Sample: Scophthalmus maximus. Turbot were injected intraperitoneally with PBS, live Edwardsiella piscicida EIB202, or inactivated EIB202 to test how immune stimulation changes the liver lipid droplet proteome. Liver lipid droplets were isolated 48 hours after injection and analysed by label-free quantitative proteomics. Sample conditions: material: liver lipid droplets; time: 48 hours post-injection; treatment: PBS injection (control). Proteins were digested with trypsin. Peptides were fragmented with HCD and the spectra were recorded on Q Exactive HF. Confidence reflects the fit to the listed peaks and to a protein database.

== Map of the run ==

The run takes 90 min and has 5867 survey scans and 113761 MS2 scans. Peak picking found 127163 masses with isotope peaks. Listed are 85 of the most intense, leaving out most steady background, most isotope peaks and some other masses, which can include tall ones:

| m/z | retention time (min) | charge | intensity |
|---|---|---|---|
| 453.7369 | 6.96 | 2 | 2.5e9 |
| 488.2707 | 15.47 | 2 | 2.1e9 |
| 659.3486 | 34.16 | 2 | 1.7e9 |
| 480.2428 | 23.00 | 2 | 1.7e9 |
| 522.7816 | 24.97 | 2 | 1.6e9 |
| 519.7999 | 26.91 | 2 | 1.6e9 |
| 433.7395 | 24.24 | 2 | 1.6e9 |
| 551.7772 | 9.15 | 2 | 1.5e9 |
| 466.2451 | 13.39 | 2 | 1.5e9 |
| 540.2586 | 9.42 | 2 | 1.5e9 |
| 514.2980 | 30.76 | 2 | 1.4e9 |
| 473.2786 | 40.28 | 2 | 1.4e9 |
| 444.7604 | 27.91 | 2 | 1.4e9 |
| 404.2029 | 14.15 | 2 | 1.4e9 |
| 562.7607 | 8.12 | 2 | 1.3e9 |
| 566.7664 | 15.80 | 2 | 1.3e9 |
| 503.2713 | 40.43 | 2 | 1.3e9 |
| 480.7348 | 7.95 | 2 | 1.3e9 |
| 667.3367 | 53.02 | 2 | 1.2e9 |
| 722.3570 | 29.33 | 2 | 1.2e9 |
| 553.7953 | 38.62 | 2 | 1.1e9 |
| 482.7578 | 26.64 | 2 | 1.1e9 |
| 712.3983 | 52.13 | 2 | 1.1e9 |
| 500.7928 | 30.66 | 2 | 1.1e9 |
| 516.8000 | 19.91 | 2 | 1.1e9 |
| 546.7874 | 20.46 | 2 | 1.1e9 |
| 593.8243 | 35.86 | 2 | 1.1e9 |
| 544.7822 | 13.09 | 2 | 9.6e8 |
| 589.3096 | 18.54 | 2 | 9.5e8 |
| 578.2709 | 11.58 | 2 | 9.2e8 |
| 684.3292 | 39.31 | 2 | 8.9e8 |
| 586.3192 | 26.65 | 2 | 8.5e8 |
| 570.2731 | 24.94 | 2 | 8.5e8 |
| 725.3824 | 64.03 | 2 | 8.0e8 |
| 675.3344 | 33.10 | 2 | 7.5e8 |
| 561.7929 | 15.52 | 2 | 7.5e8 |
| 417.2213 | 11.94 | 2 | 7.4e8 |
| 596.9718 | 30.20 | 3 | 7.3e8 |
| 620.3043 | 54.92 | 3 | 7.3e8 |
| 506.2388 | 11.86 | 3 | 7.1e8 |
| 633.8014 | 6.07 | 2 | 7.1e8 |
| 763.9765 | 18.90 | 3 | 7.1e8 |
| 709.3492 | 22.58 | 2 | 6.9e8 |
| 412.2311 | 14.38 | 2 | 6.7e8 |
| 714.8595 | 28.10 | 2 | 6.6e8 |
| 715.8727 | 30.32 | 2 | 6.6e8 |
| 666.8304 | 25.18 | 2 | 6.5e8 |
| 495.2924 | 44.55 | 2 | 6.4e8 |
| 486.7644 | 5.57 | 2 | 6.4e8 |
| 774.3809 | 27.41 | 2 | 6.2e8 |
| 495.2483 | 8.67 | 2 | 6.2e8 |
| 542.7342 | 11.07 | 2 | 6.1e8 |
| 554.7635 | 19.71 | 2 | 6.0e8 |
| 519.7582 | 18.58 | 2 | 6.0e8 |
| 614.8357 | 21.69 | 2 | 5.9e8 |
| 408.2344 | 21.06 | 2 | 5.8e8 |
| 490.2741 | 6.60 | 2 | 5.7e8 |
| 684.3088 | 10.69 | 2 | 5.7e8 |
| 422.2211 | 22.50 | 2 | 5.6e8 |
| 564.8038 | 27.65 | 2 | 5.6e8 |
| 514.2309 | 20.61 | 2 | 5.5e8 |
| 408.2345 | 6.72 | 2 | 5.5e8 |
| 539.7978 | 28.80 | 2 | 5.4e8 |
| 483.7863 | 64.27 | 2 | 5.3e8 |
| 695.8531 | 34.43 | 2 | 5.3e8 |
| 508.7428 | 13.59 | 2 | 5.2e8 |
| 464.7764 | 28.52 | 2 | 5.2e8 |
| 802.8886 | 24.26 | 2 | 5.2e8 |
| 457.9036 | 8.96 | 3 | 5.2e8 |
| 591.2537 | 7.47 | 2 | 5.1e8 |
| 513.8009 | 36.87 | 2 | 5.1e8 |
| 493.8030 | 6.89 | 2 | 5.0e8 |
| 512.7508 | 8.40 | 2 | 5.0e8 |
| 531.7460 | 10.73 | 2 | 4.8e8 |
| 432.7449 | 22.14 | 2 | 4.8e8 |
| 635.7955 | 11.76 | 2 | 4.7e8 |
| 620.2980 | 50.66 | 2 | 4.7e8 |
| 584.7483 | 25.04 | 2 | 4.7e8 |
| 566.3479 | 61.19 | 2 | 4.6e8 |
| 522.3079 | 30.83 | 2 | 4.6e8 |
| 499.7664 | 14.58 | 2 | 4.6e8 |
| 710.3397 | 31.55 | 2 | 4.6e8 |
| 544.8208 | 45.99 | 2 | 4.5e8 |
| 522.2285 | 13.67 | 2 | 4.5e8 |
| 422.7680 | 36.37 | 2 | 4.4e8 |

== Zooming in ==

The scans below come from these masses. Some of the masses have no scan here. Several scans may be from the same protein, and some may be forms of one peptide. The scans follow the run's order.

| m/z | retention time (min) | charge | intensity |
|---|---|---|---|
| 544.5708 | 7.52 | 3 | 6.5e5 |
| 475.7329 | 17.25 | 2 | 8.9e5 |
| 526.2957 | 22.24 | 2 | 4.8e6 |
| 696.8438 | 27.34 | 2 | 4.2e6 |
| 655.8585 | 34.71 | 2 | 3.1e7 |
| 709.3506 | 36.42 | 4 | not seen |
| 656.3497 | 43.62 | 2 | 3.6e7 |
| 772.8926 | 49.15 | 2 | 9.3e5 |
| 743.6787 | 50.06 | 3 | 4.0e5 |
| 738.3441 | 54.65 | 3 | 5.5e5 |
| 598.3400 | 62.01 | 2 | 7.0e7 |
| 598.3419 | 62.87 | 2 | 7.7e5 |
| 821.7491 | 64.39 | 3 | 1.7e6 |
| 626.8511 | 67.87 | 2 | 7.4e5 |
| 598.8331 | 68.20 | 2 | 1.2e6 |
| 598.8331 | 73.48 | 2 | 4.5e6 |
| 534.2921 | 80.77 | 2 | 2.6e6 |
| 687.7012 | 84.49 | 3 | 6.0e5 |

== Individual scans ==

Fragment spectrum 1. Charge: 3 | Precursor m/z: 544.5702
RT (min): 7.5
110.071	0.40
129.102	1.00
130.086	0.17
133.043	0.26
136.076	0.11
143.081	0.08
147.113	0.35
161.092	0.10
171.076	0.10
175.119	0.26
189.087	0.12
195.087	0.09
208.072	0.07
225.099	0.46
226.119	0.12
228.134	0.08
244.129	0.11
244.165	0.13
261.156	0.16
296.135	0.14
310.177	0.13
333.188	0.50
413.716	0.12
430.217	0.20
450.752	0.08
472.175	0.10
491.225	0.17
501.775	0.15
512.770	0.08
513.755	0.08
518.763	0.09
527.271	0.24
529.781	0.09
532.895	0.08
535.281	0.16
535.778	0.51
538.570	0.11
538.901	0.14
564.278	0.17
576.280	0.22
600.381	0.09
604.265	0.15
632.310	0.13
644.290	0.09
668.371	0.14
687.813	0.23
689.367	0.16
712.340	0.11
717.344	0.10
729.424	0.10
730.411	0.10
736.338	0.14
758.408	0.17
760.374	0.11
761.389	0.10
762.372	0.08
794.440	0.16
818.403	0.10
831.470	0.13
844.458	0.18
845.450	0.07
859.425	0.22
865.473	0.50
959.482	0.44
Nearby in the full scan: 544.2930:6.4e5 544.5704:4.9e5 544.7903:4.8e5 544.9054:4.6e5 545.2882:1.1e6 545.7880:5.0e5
Possible sequences:
* C[+57.0215]PSC[+57.0215]TAEHLATC[+57.0215]PK (confidence 0.99)
Source protein: Insulin-like growth factor binding protein 2 (IGFBP2, E9NQ34)
Peak assignments: 110.071 [Imm-H], 129.102 [y1-H2O], 130.086 [y1-NH3], 133.043 [a1], 147.113 [y1], 244.165 [y2], 413.716 [y7++], 472.175 [b8++], 491.225 [y13+++], 513.755 [y9++], 538.570 [prec-H2O+++], 538.901 [prec-NH3+++], 564.278 [y10++], 576.280 [y5], 644.290 [y11++], 687.813 [y12++], 689.367 [y6], 736.338 [y13++]
Apparently also in the isolation window: KDDEVQVVR, 2+, precursor 544.29. Ions: 175.119 [y1], 244.129 [b2], 600.381 [y5], 729.424 [y6], 844.458 [y7], 959.482 [y8]

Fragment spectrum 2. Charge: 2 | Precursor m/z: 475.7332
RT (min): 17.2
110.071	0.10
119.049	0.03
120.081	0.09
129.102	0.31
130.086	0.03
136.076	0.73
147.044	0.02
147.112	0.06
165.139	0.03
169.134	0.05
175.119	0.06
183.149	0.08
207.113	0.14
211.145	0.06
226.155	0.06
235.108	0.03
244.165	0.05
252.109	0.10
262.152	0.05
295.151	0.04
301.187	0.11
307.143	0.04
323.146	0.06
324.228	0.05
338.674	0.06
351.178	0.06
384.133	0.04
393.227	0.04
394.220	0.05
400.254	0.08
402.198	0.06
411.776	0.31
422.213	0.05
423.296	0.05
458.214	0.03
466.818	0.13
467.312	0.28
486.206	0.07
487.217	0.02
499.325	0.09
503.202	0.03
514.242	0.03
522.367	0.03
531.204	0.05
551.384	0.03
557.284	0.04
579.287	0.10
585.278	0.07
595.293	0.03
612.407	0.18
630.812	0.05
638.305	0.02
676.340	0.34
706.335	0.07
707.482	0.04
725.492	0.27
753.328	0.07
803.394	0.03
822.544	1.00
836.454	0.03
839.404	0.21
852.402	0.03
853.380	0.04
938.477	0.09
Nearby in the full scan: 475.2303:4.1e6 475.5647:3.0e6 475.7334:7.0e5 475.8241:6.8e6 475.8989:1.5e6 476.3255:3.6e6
Possible sequences:
* FPSELDSR (confidence 0.50)
* anything else (confidence 0.50)
Source protein: Golgin subfamily A member 7 (SMAX5B_014055, A0A2U9BHE6), if the peptide is right
Peak assignments: 120.081 [Imm-F], 175.119 [y1], 262.152 [y2], 402.198 [y7++], 706.335 [y6], 803.394 [y7]
Apparently also in the isolation window: KPLIVVGPK, 2+, precursor 475.82. Ions: 147.112 [y1], 226.155 [b2], 244.165 [y2], 301.187 [y3], 400.254 [y4], 499.325 [y5], 612.407 [y6], 707.482 [b7], 725.492 [y7], 822.544 [y8]

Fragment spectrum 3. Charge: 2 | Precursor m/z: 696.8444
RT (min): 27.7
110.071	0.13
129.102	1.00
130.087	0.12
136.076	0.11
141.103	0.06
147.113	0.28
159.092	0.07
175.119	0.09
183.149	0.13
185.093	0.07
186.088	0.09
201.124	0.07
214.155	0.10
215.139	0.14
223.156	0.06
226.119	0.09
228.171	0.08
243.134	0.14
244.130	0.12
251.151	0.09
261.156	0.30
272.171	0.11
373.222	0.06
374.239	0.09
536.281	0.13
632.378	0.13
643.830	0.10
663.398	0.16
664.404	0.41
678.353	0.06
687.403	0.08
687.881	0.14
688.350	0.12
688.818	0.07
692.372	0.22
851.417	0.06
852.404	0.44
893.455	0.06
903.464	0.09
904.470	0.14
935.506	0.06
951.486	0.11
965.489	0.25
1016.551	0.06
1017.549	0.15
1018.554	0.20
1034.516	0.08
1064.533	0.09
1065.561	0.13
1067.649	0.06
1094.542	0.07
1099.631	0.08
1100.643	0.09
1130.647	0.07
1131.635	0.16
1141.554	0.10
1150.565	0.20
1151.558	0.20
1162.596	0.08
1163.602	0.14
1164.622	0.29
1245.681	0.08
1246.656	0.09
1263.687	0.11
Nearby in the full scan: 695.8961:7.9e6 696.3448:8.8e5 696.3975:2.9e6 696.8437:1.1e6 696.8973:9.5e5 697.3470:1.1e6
Possible sequences:
* LEGQLC[+57.0215]GVYTPR (confidence 0.90)
Source protein: Insulin-like growth factor binding protein 2 (IGFBP2, E9NQ34)
Peak assignments: 136.076 [Imm-Y], 175.119 [y1], 215.139 [a2], 243.134 [b2], 272.171 [y2], 373.222 [y3], 536.281 [y4], 692.372 [y6], 852.404 [y7], 965.489 [y8], 1150.565 [y10]

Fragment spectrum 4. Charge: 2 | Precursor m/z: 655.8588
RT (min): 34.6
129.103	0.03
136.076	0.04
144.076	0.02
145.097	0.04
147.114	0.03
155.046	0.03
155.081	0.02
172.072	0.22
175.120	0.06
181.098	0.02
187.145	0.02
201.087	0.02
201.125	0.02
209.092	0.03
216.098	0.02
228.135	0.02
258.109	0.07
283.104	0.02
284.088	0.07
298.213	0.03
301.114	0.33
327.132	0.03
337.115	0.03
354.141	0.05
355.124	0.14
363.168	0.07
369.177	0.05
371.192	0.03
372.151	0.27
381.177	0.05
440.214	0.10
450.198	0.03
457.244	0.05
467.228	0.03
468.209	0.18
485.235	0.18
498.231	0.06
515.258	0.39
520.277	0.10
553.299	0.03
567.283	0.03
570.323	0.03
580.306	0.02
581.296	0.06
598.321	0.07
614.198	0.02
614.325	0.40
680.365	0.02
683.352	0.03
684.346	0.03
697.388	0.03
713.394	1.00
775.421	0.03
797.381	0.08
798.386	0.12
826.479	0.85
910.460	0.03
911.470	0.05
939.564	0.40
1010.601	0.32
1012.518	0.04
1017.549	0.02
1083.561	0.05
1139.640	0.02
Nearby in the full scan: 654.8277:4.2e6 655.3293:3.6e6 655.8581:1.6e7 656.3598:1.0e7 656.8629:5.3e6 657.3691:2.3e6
Possible sequences:
* NGEALIVVPNER (confidence 0.99)
Source protein: 15-hydroxyprostaglandin dehydrogenase [NAD(+)] (zgc:56585, A0A2U9B7U9)
Peak assignments: 144.076 [a2], 155.046 [b2-NH3], 172.072 [b2], 175.120 [y1], 201.087 [internal EA], 258.109 [internal GEA], 283.104 [b3-H2O], 284.088 [b3-NH3], 298.213 [internal ALI], 301.114 [b3], 354.141 [b4-H2O], 355.124 [b4-NH3], 371.192 [internal GEAL], 372.151 [b4], 440.214 [internal VPNE], 467.228 [b5-H2O], 468.209 [b5-NH3], 485.235 [b5], 498.231 [y4-NH3], 515.258 [y4], 570.323 [y10++], 580.306 [b6-H2O], 581.296 [b6-NH3], 598.321 [b6], 614.325 [y5], 680.365 [b7-NH3], 697.388 [b7], 713.394 [y6], 826.479 [y7], 939.564 [y8], 1010.601 [y9], 1139.640 [y10]

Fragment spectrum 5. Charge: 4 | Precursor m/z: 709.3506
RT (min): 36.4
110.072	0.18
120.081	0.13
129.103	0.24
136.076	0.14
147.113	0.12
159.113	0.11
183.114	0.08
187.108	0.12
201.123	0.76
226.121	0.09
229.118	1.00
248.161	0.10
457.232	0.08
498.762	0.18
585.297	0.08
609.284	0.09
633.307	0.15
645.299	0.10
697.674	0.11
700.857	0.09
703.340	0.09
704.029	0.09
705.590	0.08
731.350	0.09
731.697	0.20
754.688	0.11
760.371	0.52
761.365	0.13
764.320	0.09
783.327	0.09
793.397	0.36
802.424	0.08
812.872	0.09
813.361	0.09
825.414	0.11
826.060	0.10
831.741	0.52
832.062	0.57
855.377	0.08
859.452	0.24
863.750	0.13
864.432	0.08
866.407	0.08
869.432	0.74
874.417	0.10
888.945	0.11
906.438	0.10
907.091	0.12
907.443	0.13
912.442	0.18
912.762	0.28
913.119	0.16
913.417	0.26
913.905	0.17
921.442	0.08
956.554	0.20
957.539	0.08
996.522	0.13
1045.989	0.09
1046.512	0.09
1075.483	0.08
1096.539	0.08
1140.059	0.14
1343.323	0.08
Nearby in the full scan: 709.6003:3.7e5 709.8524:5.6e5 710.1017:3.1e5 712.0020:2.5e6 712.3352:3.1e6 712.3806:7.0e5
Possible sequences:
* VELDVSTSLDHQATNEVHGTENPLTK (confidence 0.90)
Source protein: Insulin-like growth factor binding protein 2 (IGFBP2, E9NQ34)
Peak assignments: 110.072 [Imm-H], 129.103 [y1-H2O], 147.113 [y1], 159.113 [internal VS-CO], 187.108 [internal VS], 201.123 [a2], 229.118 [b2], 248.161 [y2], 457.232 [b4], 498.762 [y9++], 697.674 [y19+++], 731.350 [y20+++], 760.371 [y21+++], 793.397 [y22+++], 802.424 [y7], 831.741 [y23+++], 859.452 [y8], 869.432 [y24+++], 912.442 [y25+++], 996.522 [y9], 1045.989 [y19++], 1096.539 [y20++], 1140.059 [y21++]

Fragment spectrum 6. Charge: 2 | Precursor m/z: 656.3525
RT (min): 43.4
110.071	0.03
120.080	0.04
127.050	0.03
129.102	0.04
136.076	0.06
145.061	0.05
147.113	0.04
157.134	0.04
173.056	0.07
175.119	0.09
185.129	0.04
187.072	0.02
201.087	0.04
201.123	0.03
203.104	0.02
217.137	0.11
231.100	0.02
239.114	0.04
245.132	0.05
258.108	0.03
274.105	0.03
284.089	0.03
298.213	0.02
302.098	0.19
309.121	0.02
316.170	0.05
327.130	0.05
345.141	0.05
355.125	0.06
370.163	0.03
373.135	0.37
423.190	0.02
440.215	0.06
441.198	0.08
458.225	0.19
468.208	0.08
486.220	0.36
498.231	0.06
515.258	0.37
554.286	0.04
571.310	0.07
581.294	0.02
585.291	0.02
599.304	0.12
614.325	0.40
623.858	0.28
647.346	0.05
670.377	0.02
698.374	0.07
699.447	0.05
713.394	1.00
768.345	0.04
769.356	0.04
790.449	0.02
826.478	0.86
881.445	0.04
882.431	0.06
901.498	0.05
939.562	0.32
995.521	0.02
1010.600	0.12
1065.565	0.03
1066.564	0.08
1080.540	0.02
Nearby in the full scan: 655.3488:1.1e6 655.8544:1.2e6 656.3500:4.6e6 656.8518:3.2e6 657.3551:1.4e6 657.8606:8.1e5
Against scan 4, this peptide measures about 0.99 Da heavier. Recurring here: scan 4's y1, y4, y5, y6, y7, y8 and y9. Moved by the same mass: that scan's b2 to 173.056, b3 to 302.098, b4 to 373.135, b5 to 486.220, b6 to 599.304.
Possible sequences:
* N[+0.9840]GEALIVVPNER (confidence 0.99)
Source protein: 15-hydroxyprostaglandin dehydrogenase [NAD(+)] (zgc:56585, A0A2U9B7U9)
Peak assignments: 145.061 [a2], 157.134 [internal AL-CO], 173.056 [b2], 175.119 [y1], 185.129 [internal AL], 187.072 [internal GE], 201.087 [internal EA], 258.108 [internal GEA], 274.105 [a3], 284.089 [b3-H2O], 298.213 [internal ALI], 302.098 [b3], 345.141 [a4], 355.125 [b4-H2O], 373.135 [b4], 440.215 [internal VPNE], 458.225 [a5], 468.208 [b5-H2O], 486.220 [b5], 498.231 [y4-NH3], 515.258 [y4], 571.310 [a6], 581.294 [b6-H2O], 599.304 [b6], 614.325 [y5], 647.346 [prec-H2O++], 670.377 [a7], 698.374 [b7], 713.394 [y6], 826.478 [y7], 939.562 [y8], 1010.600 [y9]

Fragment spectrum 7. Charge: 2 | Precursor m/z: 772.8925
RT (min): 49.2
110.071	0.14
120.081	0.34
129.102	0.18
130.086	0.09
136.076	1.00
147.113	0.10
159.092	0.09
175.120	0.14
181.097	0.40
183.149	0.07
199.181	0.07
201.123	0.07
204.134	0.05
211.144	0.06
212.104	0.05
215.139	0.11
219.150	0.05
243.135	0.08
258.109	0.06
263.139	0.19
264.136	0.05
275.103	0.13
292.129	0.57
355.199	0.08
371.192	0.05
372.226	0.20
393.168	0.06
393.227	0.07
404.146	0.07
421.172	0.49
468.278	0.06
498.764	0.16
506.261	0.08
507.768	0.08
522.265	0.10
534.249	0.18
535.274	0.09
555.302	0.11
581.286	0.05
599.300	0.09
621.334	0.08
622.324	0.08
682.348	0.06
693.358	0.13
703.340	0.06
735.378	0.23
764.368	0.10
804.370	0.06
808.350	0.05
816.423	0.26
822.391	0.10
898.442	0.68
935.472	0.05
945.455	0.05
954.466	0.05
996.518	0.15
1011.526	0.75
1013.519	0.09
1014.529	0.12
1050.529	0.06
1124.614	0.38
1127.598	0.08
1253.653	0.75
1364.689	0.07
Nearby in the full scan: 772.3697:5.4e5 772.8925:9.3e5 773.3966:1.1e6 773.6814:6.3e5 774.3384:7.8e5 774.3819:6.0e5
Possible sequences:
* YQEIIYNVEFAR (confidence 0.99)
Source protein: Cell cycle associated protein 1a (caprin1a, A0A8D3BJ15)
Peak assignments: 120.081 [Imm-F], 136.076 [Imm-Y], 175.120 [y1], 215.139 [internal EI-CO], 243.135 [internal EI], 258.109 [internal QE], 264.136 [a2], 275.103 [b2-NH3], 292.129 [b2], 371.192 [internal QEI], 393.227 [y3], 404.146 [b3-NH3], 421.172 [b3], 506.261 [y8++], 522.265 [y4], 534.249 [b4], 621.334 [y5], 682.348 [y11-H2O++], 735.378 [y6], 764.368 [prec-NH3++], 898.442 [y7], 1011.526 [y8], 1124.614 [y9], 1253.653 [y10], 1364.689 [y11-NH3]

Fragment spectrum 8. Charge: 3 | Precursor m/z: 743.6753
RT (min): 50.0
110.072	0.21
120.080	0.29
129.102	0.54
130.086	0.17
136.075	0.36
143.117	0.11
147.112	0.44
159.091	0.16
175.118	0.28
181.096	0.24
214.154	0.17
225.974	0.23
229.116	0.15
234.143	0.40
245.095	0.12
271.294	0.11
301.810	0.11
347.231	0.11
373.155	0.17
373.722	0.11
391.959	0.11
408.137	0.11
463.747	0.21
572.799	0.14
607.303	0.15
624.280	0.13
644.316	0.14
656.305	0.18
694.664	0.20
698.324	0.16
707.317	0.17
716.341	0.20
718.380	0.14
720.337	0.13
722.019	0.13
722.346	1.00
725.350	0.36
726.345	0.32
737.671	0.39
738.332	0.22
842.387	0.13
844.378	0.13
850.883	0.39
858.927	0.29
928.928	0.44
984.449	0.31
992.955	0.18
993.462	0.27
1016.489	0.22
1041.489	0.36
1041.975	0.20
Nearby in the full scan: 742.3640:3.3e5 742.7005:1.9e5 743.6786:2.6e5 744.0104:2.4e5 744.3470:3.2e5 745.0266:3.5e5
Possible sequences:
* M[+15.9949]PQGVC[+57.0215]EQELDHALEEISK (confidence 0.90)
Source protein: Insulin-like growth factor binding protein 2 (IGFBP2, E9NQ34)
Peak assignments: 110.072 [Imm-H], 129.102 [y1-H2O], 130.086 [y1-NH3], 147.112 [y1], 181.096 [b2-CH4SO], 234.143 [y2], 245.095 [b2], 347.231 [y3], 373.155 [b3], 463.747 [y8++], 694.664 [y18+++], 718.380 [y6], 737.671 [prec-H2O+++], 842.387 [y14-NH3++], 850.883 [y14++], 928.928 [y16++], 984.449 [y17-NH3++], 992.955 [y17++], 993.462 [y17++ M+1], 1041.489 [y18++], 1041.975 [b18++]

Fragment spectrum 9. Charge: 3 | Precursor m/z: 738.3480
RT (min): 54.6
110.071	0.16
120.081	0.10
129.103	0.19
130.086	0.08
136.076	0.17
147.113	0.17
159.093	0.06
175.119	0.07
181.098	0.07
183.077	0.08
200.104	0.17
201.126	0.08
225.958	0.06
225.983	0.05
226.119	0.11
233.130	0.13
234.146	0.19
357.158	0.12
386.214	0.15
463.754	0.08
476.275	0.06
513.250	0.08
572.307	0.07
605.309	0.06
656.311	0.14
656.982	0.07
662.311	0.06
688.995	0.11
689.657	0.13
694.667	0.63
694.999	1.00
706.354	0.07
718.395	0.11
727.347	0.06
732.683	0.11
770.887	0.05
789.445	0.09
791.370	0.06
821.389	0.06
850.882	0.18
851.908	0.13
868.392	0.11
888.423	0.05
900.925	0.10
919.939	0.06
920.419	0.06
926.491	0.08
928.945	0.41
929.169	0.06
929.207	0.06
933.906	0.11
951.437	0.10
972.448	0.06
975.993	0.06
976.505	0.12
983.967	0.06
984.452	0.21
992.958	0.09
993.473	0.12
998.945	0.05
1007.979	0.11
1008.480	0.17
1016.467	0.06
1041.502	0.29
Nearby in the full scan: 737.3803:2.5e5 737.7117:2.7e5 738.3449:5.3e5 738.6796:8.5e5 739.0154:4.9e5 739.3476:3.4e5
Against scan 8, this peptide measures about 15.98 Da lighter. Recurring here: that scan's y1, y2, y6, y8++, y14++, y16++, y17++ and y18+++.
Possible sequences:
* MPQGVC[+57.0215]EQELDHALEEISK (confidence 0.99)
Source protein: Insulin-like growth factor binding protein 2 (IGFBP2, E9NQ34)
Peak assignments: 110.071 [Imm-H], 129.103 [y1-H2O], 130.086 [y1-NH3], 147.113 [y1], 234.146 [y2], 357.158 [b3], 386.214 [y7-H2O++], 463.754 [y8++], 476.275 [y4], 513.250 [b5], 605.309 [y5], 662.311 [y17+++], 694.667 [y18+++], 694.999 [y18+++ M+1], 706.354 [y12++], 718.395 [y6], 732.683 [prec-NH3+++], 770.887 [y13++], 789.445 [y7], 850.882 [y14++], 919.939 [y16-H2O++], 920.419 [y16-NH3++], 926.491 [y8], 928.945 [y16++], 933.906 [b16++], 983.967 [y17-H2O++], 984.452 [y17-NH3++], 992.958 [y17++], 1041.502 [y9]

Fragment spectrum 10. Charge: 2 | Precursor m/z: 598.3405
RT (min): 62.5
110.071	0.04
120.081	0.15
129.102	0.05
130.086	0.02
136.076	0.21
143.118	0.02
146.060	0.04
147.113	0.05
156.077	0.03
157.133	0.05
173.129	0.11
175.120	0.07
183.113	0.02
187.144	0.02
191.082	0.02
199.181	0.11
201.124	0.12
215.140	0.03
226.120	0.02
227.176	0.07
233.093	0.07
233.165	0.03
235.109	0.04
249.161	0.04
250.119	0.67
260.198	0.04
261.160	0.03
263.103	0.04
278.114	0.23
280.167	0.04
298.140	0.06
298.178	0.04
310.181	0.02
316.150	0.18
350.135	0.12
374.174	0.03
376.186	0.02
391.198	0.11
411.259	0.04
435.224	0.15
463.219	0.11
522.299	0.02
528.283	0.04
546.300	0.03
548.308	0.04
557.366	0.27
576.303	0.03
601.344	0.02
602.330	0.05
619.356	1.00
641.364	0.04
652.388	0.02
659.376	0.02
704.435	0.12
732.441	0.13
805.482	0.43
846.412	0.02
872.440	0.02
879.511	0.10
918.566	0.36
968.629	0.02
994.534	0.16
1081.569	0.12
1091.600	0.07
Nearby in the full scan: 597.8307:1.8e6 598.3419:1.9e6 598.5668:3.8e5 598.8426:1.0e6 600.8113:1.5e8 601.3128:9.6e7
Possible sequences:
* NYITFPSILK (confidence 0.99)
Source protein: 15-hydroxyprostaglandin dehydrogenase [NAD(+)] (zgc:56585, A0A2U9B7U9)
Peak assignments: 120.081 [Imm-F], 129.102 [y1-H2O], 130.086 [y1-NH3], 136.076 [Imm-Y], 147.113 [y1], 173.129 [internal SI-CO], 183.113 [internal SI-H2O], 187.144 [internal IT-CO], 199.181 [internal IL-CO], 201.124 [internal SI], 215.140 [internal IT], 227.176 [internal IL], 250.119 [a2], 260.198 [y2], 278.114 [b2], 280.167 [internal PSI-H2O], 298.178 [internal PSI], 374.174 [b3-NH3], 391.198 [b3], 411.259 [internal PSIL], 557.366 [y5], 704.435 [y6], 805.482 [y7], 918.566 [y8]

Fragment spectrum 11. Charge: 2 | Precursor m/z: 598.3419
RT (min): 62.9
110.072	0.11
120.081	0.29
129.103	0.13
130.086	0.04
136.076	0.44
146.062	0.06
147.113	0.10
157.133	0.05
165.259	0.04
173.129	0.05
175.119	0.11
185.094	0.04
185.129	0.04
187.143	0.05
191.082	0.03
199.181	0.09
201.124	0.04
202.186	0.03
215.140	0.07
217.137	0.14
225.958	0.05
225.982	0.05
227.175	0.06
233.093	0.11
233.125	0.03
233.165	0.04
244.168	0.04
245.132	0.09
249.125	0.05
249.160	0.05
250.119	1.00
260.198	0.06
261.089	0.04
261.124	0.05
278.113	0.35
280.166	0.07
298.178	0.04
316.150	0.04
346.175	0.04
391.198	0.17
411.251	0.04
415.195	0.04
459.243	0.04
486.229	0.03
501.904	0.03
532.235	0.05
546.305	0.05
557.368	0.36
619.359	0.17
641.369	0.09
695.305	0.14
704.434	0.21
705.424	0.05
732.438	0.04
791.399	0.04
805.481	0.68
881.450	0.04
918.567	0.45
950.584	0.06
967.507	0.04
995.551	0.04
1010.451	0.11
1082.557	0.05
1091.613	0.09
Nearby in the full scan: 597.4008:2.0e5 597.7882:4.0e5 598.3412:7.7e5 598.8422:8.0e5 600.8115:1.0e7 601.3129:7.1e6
Same precursor as scan 10 and at about the same time. Shared peaks include scan 10's b2, b3, y1, y2, y5, y6, y7 and y8.
Possible sequences:
* NYITFPSILK (confidence 0.99)
Source protein: 15-hydroxyprostaglandin dehydrogenase [NAD(+)] (zgc:56585, A0A2U9B7U9)
Peak assignments: 120.081 [Imm-F], 129.103 [y1-H2O], 130.086 [y1-NH3], 136.076 [Imm-Y], 147.113 [y1], 173.129 [internal SI-CO], 185.094 [internal PS], 187.143 [internal IT-CO], 199.181 [internal IL-CO], 201.124 [internal SI], 215.140 [internal IT], 227.175 [internal IL], 249.125 [internal TF], 250.119 [a2], 260.198 [y2], 261.089 [b2-NH3], 278.113 [b2], 280.166 [internal PSI-H2O], 298.178 [internal PSI], 346.175 [internal TFP], 391.198 [b3], 557.368 [y5], 704.434 [y6], 805.481 [y7], 918.567 [y8]

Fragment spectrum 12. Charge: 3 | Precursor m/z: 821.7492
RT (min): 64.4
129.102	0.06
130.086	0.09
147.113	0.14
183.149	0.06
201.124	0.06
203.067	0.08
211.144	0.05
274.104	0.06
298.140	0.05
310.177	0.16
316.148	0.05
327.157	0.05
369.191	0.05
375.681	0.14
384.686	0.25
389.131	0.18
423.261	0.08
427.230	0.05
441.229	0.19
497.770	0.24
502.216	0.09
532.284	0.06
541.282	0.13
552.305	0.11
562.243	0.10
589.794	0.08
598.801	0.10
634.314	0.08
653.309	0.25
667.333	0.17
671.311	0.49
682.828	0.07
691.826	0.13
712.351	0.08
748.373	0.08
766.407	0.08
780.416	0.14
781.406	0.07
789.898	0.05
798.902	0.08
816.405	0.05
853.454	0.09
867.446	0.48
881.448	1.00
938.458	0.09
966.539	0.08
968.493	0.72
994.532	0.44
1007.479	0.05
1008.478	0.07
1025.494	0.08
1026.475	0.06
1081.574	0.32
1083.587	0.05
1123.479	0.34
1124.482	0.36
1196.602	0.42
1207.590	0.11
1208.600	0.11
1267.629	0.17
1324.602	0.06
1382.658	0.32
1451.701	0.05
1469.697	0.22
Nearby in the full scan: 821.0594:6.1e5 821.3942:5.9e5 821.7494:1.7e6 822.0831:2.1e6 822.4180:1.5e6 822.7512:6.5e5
Possible sequences:
* RPDASGSPLLSDADLTSLDELYK (confidence 0.99)
Source protein: Cell cycle associated protein 1a (caprin1a, A0A8D3BJ15)
Peak assignments: 129.102 [y1-H2O], 130.086 [y1-NH3], 147.113 [y1], 183.149 [internal PL-CO], 201.124 [internal LS], 203.067 [internal SD], 211.144 [internal PL], 274.104 [internal DAS], 298.140 [internal LSD-H2O], 310.177 [y2], 316.148 [internal LSD], 327.157 [b7-H2O++], 369.191 [b3], 375.681 [b8-H2O++], 384.686 [b8++], 389.131 [internal SDAD], 423.261 [y3], 441.229 [b9++], 497.770 [b10++], 532.284 [b11-H2O++], 541.282 [b11++], 552.305 [y4], 589.794 [b12-H2O++], 598.801 [b12++], 634.314 [b13++], 653.309 [b7-H2O], 667.333 [y5], 671.311 [b7], 682.828 [b14-H2O++], 691.826 [b14++], 748.373 [b15++], 780.416 [y6], 789.898 [b16-H2O++], 798.902 [b16++], 853.454 [a9], 867.446 [y7], 881.448 [b9], 966.539 [a10], 968.493 [y8], 994.532 [b10], 1081.574 [b11], 1196.602 [b12], 1267.629 [b13], 1382.658 [b14], 1451.701 [y13-H2O], 1469.697 [y13]
Apparently also in the isolation window: HSTVLDIGDSLSIPDEFTEEEK, 3+, precursor 821.06. Ions: 766.407 [b7], 938.458 [b9], 1025.494 [b10], 1123.479 [y9]

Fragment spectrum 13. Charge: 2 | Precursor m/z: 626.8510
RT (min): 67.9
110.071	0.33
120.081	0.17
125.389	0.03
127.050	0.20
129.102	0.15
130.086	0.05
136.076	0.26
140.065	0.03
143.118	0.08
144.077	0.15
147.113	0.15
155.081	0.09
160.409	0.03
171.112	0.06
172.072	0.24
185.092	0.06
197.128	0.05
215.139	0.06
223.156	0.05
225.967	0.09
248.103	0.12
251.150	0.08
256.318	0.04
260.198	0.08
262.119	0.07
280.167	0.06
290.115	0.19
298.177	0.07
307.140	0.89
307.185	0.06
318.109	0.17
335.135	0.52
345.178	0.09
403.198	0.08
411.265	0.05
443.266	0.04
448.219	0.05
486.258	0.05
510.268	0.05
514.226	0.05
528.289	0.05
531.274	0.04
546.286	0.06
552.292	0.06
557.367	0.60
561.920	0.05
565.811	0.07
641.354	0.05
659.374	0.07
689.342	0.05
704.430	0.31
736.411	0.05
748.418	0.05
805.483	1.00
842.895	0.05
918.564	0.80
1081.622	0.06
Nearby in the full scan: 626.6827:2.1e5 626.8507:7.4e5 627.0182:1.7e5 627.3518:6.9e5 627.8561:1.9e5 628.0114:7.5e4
Relative to scan 11, the neutral mass is about 57.02 Da heavier. Recurring here: scan 11's y1, y2, y5, y6, y7 and y8. Moved by the same mass: that scan's b2 to 335.135, b3 to 448.219.
Possible sequences:
* [+57.0215]-NYITFPSILK (confidence 0.75)
* anything else (confidence 0.25)
Source protein: 15-hydroxyprostaglandin dehydrogenase [NAD(+)] (zgc:56585, A0A2U9B7U9), if the peptide is right
Peak assignments: 120.081 [Imm-F], 129.102 [y1-H2O], 130.086 [y1-NH3], 136.076 [Imm-Y], 144.077 [a1], 147.113 [y1], 172.072 [b1], 185.092 [internal PS], 197.128 [internal IT-H2O], 215.139 [internal IT], 260.198 [y2], 280.167 [internal PSI-H2O], 298.177 [internal PSI], 307.140 [a2], 318.109 [b2-NH3], 335.135 [b2], 448.219 [b3], 557.367 [y5], 704.430 [y6], 805.483 [y7], 918.564 [y8], 1081.622 [y9]

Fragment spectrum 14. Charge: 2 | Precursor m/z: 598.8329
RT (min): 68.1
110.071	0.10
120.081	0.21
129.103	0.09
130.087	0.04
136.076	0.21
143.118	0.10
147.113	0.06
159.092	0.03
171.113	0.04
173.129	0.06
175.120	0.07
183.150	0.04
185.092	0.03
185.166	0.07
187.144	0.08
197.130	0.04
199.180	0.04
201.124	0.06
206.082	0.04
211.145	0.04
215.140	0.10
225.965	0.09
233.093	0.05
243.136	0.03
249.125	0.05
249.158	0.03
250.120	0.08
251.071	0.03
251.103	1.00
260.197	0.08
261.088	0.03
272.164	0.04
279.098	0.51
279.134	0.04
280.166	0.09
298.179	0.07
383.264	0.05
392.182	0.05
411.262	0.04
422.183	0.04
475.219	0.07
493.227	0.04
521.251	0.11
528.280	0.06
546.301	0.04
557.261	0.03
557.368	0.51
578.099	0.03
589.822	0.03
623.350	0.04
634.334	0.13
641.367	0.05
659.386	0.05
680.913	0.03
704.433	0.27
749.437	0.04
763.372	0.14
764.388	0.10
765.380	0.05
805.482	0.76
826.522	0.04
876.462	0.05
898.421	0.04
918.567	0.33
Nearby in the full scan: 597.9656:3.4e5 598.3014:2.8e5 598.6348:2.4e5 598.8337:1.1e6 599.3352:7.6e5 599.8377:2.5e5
Relative to scan 11, this peptide measures about 0.98 Da heavier. Recurring here: that scan's y1, y2, y5, y6, y7 and y8. Shifted by that mass: that scan's b2 to 279.098, b3 to 392.182.
Possible sequences:
* N[+0.9840]YITFPSILK (confidence 0.98)
Source protein: 15-hydroxyprostaglandin dehydrogenase [NAD(+)] (zgc:56585, A0A2U9B7U9)
Peak assignments: 120.081 [Imm-F], 129.103 [y1-H2O], 130.087 [y1-NH3], 136.076 [Imm-Y], 147.113 [y1], 173.129 [internal SI-CO], 185.092 [internal PS], 187.144 [internal IT-CO], 197.130 [internal IT-H2O], 201.124 [internal SI], 215.140 [internal IT], 249.125 [internal TF], 251.103 [a2], 260.197 [y2], 261.088 [b2-H2O], 279.098 [b2], 280.166 [internal PSI-H2O], 298.179 [internal PSI], 392.182 [b3], 411.262 [internal PSIL], 475.219 [b4-H2O], 493.227 [b4], 557.368 [y5], 589.822 [prec-H2O++], 704.433 [y6], 805.482 [y7], 918.567 [y8]

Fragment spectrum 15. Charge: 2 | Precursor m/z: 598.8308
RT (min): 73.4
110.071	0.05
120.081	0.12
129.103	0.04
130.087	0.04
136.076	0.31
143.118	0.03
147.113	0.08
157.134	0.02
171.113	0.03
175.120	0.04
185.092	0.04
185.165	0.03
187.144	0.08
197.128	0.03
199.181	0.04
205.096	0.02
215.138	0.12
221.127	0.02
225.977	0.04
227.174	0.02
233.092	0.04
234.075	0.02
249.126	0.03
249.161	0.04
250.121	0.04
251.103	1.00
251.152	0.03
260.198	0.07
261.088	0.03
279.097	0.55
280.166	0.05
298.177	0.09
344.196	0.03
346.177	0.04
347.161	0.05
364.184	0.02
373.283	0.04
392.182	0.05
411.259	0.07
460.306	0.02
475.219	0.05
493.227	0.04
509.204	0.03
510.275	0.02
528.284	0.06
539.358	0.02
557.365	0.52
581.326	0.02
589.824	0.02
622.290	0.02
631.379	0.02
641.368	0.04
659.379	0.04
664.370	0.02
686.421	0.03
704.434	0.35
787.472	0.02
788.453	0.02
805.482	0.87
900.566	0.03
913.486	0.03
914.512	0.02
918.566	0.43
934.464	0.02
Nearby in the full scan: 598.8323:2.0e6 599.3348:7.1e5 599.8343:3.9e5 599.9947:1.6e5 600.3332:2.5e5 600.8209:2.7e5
Same precursor as scan 14, but 5 min later. Shared peaks include scan 14's b3, b4, y1, y2, y5, y6, y7 and y8.
Possible sequences:
* N[+0.9840]YITFPSILK (confidence 0.98)
Source protein: 15-hydroxyprostaglandin dehydrogenase [NAD(+)] (zgc:56585, A0A2U9B7U9)
Peak assignments: 120.081 [Imm-F], 129.103 [y1-H2O], 130.087 [y1-NH3], 136.076 [Imm-Y], 147.113 [y1], 185.092 [internal PS], 187.144 [internal IT-CO], 197.128 [internal IT-H2O], 199.181 [internal IL-CO], 215.138 [internal IT], 227.174 [internal IL], 251.103 [a2], 260.198 [y2], 261.088 [b2-H2O], 279.097 [b2], 280.166 [internal PSI-H2O], 298.177 [internal PSI], 346.177 [internal TFP], 364.184 [a3], 373.283 [y3], 392.182 [b3], 411.259 [internal PSIL], 475.219 [b4-H2O], 493.227 [b4], 539.358 [y5-H2O], 557.365 [y5], 589.824 [prec-H2O++], 622.290 [b5-H2O], 686.421 [y6-H2O], 704.434 [y6], 787.472 [y7-H2O], 788.453 [y7-NH3], 805.482 [y7], 918.566 [y8]

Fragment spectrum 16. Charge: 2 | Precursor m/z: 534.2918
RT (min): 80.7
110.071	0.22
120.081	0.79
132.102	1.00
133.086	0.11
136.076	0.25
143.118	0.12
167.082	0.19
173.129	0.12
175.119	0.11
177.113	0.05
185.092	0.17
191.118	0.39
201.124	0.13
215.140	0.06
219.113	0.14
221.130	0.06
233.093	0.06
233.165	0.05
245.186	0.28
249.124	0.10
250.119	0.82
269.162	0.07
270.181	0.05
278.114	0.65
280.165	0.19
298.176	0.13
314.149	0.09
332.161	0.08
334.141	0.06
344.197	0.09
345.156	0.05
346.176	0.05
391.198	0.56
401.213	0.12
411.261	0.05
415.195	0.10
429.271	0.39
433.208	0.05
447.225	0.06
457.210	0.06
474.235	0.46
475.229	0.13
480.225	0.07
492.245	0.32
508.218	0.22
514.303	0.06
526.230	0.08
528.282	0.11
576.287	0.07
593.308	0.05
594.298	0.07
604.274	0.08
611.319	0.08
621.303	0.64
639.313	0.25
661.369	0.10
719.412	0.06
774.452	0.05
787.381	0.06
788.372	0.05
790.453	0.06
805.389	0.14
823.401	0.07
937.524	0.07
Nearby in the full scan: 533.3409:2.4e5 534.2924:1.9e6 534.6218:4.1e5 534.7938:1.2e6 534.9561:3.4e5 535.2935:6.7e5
Compared with scan 10, the neutral mass is about 128.10 Da lighter. Recurring here: that scan's b2 and b3. Moved by the same mass: scan 10's y2 to 132.102 (y1 here), y5 to 429.271 (y4 here).
Possible sequences:
* NYITFPSIL (confidence 0.99)
Source protein: 15-hydroxyprostaglandin dehydrogenase [NAD(+)] (zgc:56585, A0A2U9B7U9)
Peak assignments: 120.081 [Imm-F], 132.102 [y1], 136.076 [Imm-Y], 167.082 [internal PS-H2O], 173.129 [internal SI-CO], 185.092 [internal PS], 201.124 [internal SI], 215.140 [internal IT], 221.130 [internal TF-CO], 245.186 [y2], 249.124 [internal TF], 250.119 [a2], 278.114 [b2], 280.165 [internal PSI-H2O], 298.176 [internal PSI], 314.149 [internal FPS-H2O], 332.161 [internal FPS], 346.176 [internal TFP], 391.198 [b3], 411.261 [y4-H2O], 429.271 [y4], 433.208 [internal TFPS], 474.235 [b4-H2O], 492.245 [b4], 611.319 [a5], 621.303 [b5-H2O], 639.313 [b5], 805.389 [b7-H2O], 823.401 [b7]

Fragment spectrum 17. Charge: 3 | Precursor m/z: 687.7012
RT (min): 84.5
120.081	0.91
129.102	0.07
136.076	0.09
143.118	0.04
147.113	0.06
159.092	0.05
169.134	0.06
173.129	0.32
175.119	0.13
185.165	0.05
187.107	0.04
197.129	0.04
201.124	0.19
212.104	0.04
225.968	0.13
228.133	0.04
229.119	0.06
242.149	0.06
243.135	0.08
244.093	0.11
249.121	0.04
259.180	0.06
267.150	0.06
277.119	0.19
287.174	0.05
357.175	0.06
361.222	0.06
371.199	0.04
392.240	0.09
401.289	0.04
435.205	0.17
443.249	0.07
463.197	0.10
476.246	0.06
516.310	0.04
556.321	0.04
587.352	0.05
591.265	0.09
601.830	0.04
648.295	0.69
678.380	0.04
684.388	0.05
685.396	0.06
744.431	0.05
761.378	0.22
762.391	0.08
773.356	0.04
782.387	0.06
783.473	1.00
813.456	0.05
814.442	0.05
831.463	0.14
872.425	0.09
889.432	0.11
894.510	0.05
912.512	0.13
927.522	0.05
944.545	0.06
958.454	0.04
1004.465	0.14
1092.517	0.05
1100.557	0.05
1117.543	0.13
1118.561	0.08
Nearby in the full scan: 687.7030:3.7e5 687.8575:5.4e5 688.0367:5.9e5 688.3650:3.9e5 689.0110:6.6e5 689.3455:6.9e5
Possible sequences:
* TVLELQFLLDQLGDDSVR (confidence 0.99)
Source protein: Cell cycle associated protein 1a (caprin1a, A0A8D3BJ15)
Peak assignments: 120.081 [Imm-F], 173.129 [a2], 175.119 [y1], 187.107 [internal SV], 201.124 [b2], 229.119 [internal LD], 242.149 [internal LQ], 243.135 [internal LE], 244.093 [internal DQ], 357.175 [internal LDQ], 361.222 [y3], 443.249 [b4], 476.246 [y4], 591.265 [y5], 648.295 [y6], 684.388 [b6], 761.378 [y7], 813.456 [b7-H2O], 814.442 [b7-NH3], 831.463 [b7], 889.432 [y8], 927.522 [b8-NH3], 944.545 [b8], 1004.465 [y9], 1117.543 [y10]

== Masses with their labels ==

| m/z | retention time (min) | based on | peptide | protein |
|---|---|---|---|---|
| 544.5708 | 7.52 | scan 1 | C[+57.0215]PSC[+57.0215]TAEHLATC[+57.0215]PK | IGFBP2 |
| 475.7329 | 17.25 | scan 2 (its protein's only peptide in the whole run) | FPSELDSR (uncertain) | Golgin subfamily A member 7 (A0A2U9BHE6), if the peptide is right (rests on one peptide) |
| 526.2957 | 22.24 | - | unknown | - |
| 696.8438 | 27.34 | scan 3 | LEGQLC[+57.0215]GVYTPR | IGFBP2 |
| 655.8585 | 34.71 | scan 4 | NGEALIVVPNER | 15-hydroxyprostaglandin dehydrogenase [NAD(+)] (A0A2U9B7U9) |
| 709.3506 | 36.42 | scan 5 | VELDVSTSLDHQATNEVHGTENPLTK | IGFBP2 |
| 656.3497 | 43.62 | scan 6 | N[+0.9840]GEALIVVPNER | 15-hydroxyprostaglandin dehydrogenase [NAD(+)] (A0A2U9B7U9) |
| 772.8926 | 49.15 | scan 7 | YQEIIYNVEFAR | caprin1a |
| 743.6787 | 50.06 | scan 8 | M[+15.9949]PQGVC[+57.0215]EQELDHALEEISK | IGFBP2 |
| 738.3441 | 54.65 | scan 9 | MPQGVC[+57.0215]EQELDHALEEISK | IGFBP2 |
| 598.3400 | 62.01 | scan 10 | NYITFPSILK | 15-hydroxyprostaglandin dehydrogenase [NAD(+)] (A0A2U9B7U9) |
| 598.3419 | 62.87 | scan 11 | NYITFPSILK | 15-hydroxyprostaglandin dehydrogenase [NAD(+)] (A0A2U9B7U9) |
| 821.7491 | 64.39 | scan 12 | RPDASGSPLLSDADLTSLDELYK | caprin1a |
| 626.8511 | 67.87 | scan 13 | [+57.0215]-NYITFPSILK (uncertain) | 15-hydroxyprostaglandin dehydrogenase [NAD(+)] (A0A2U9B7U9), if the peptide is right |
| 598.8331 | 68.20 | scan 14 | N[+0.9840]YITFPSILK | 15-hydroxyprostaglandin dehydrogenase [NAD(+)] (A0A2U9B7U9) |
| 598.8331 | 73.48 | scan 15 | N[+0.9840]YITFPSILK | 15-hydroxyprostaglandin dehydrogenase [NAD(+)] (A0A2U9B7U9) |
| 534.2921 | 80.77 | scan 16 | NYITFPSIL | 15-hydroxyprostaglandin dehydrogenase [NAD(+)] (A0A2U9B7U9) |
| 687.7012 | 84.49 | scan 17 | TVLELQFLLDQLGDDSVR | caprin1a |

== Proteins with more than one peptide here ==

- Scans 1, 3, 5, 8 and 9: 4 peptides of Insulin-like growth factor binding protein 2 (IGFBP2, E9NQ34). These scans cover residues 28-41, 64-75, 106-131 and 169-187 of its 270 residues.
- Scans 4, 6, 10, 11, 14, 15 and 16: 3 peptides of 15-hydroxyprostaglandin dehydrogenase [NAD(+)] (zgc:56585, A0A2U9B7U9). These scans cover residues 237-258 of its 258 residues. Scan 13 may belong here too.
- Scans 7, 12 and 17: 3 peptides of Cell cycle associated protein 1a (caprin1a, A0A8D3BJ15). These scans cover residues 158-169, 207-224 and 229-251 of its 720 residues.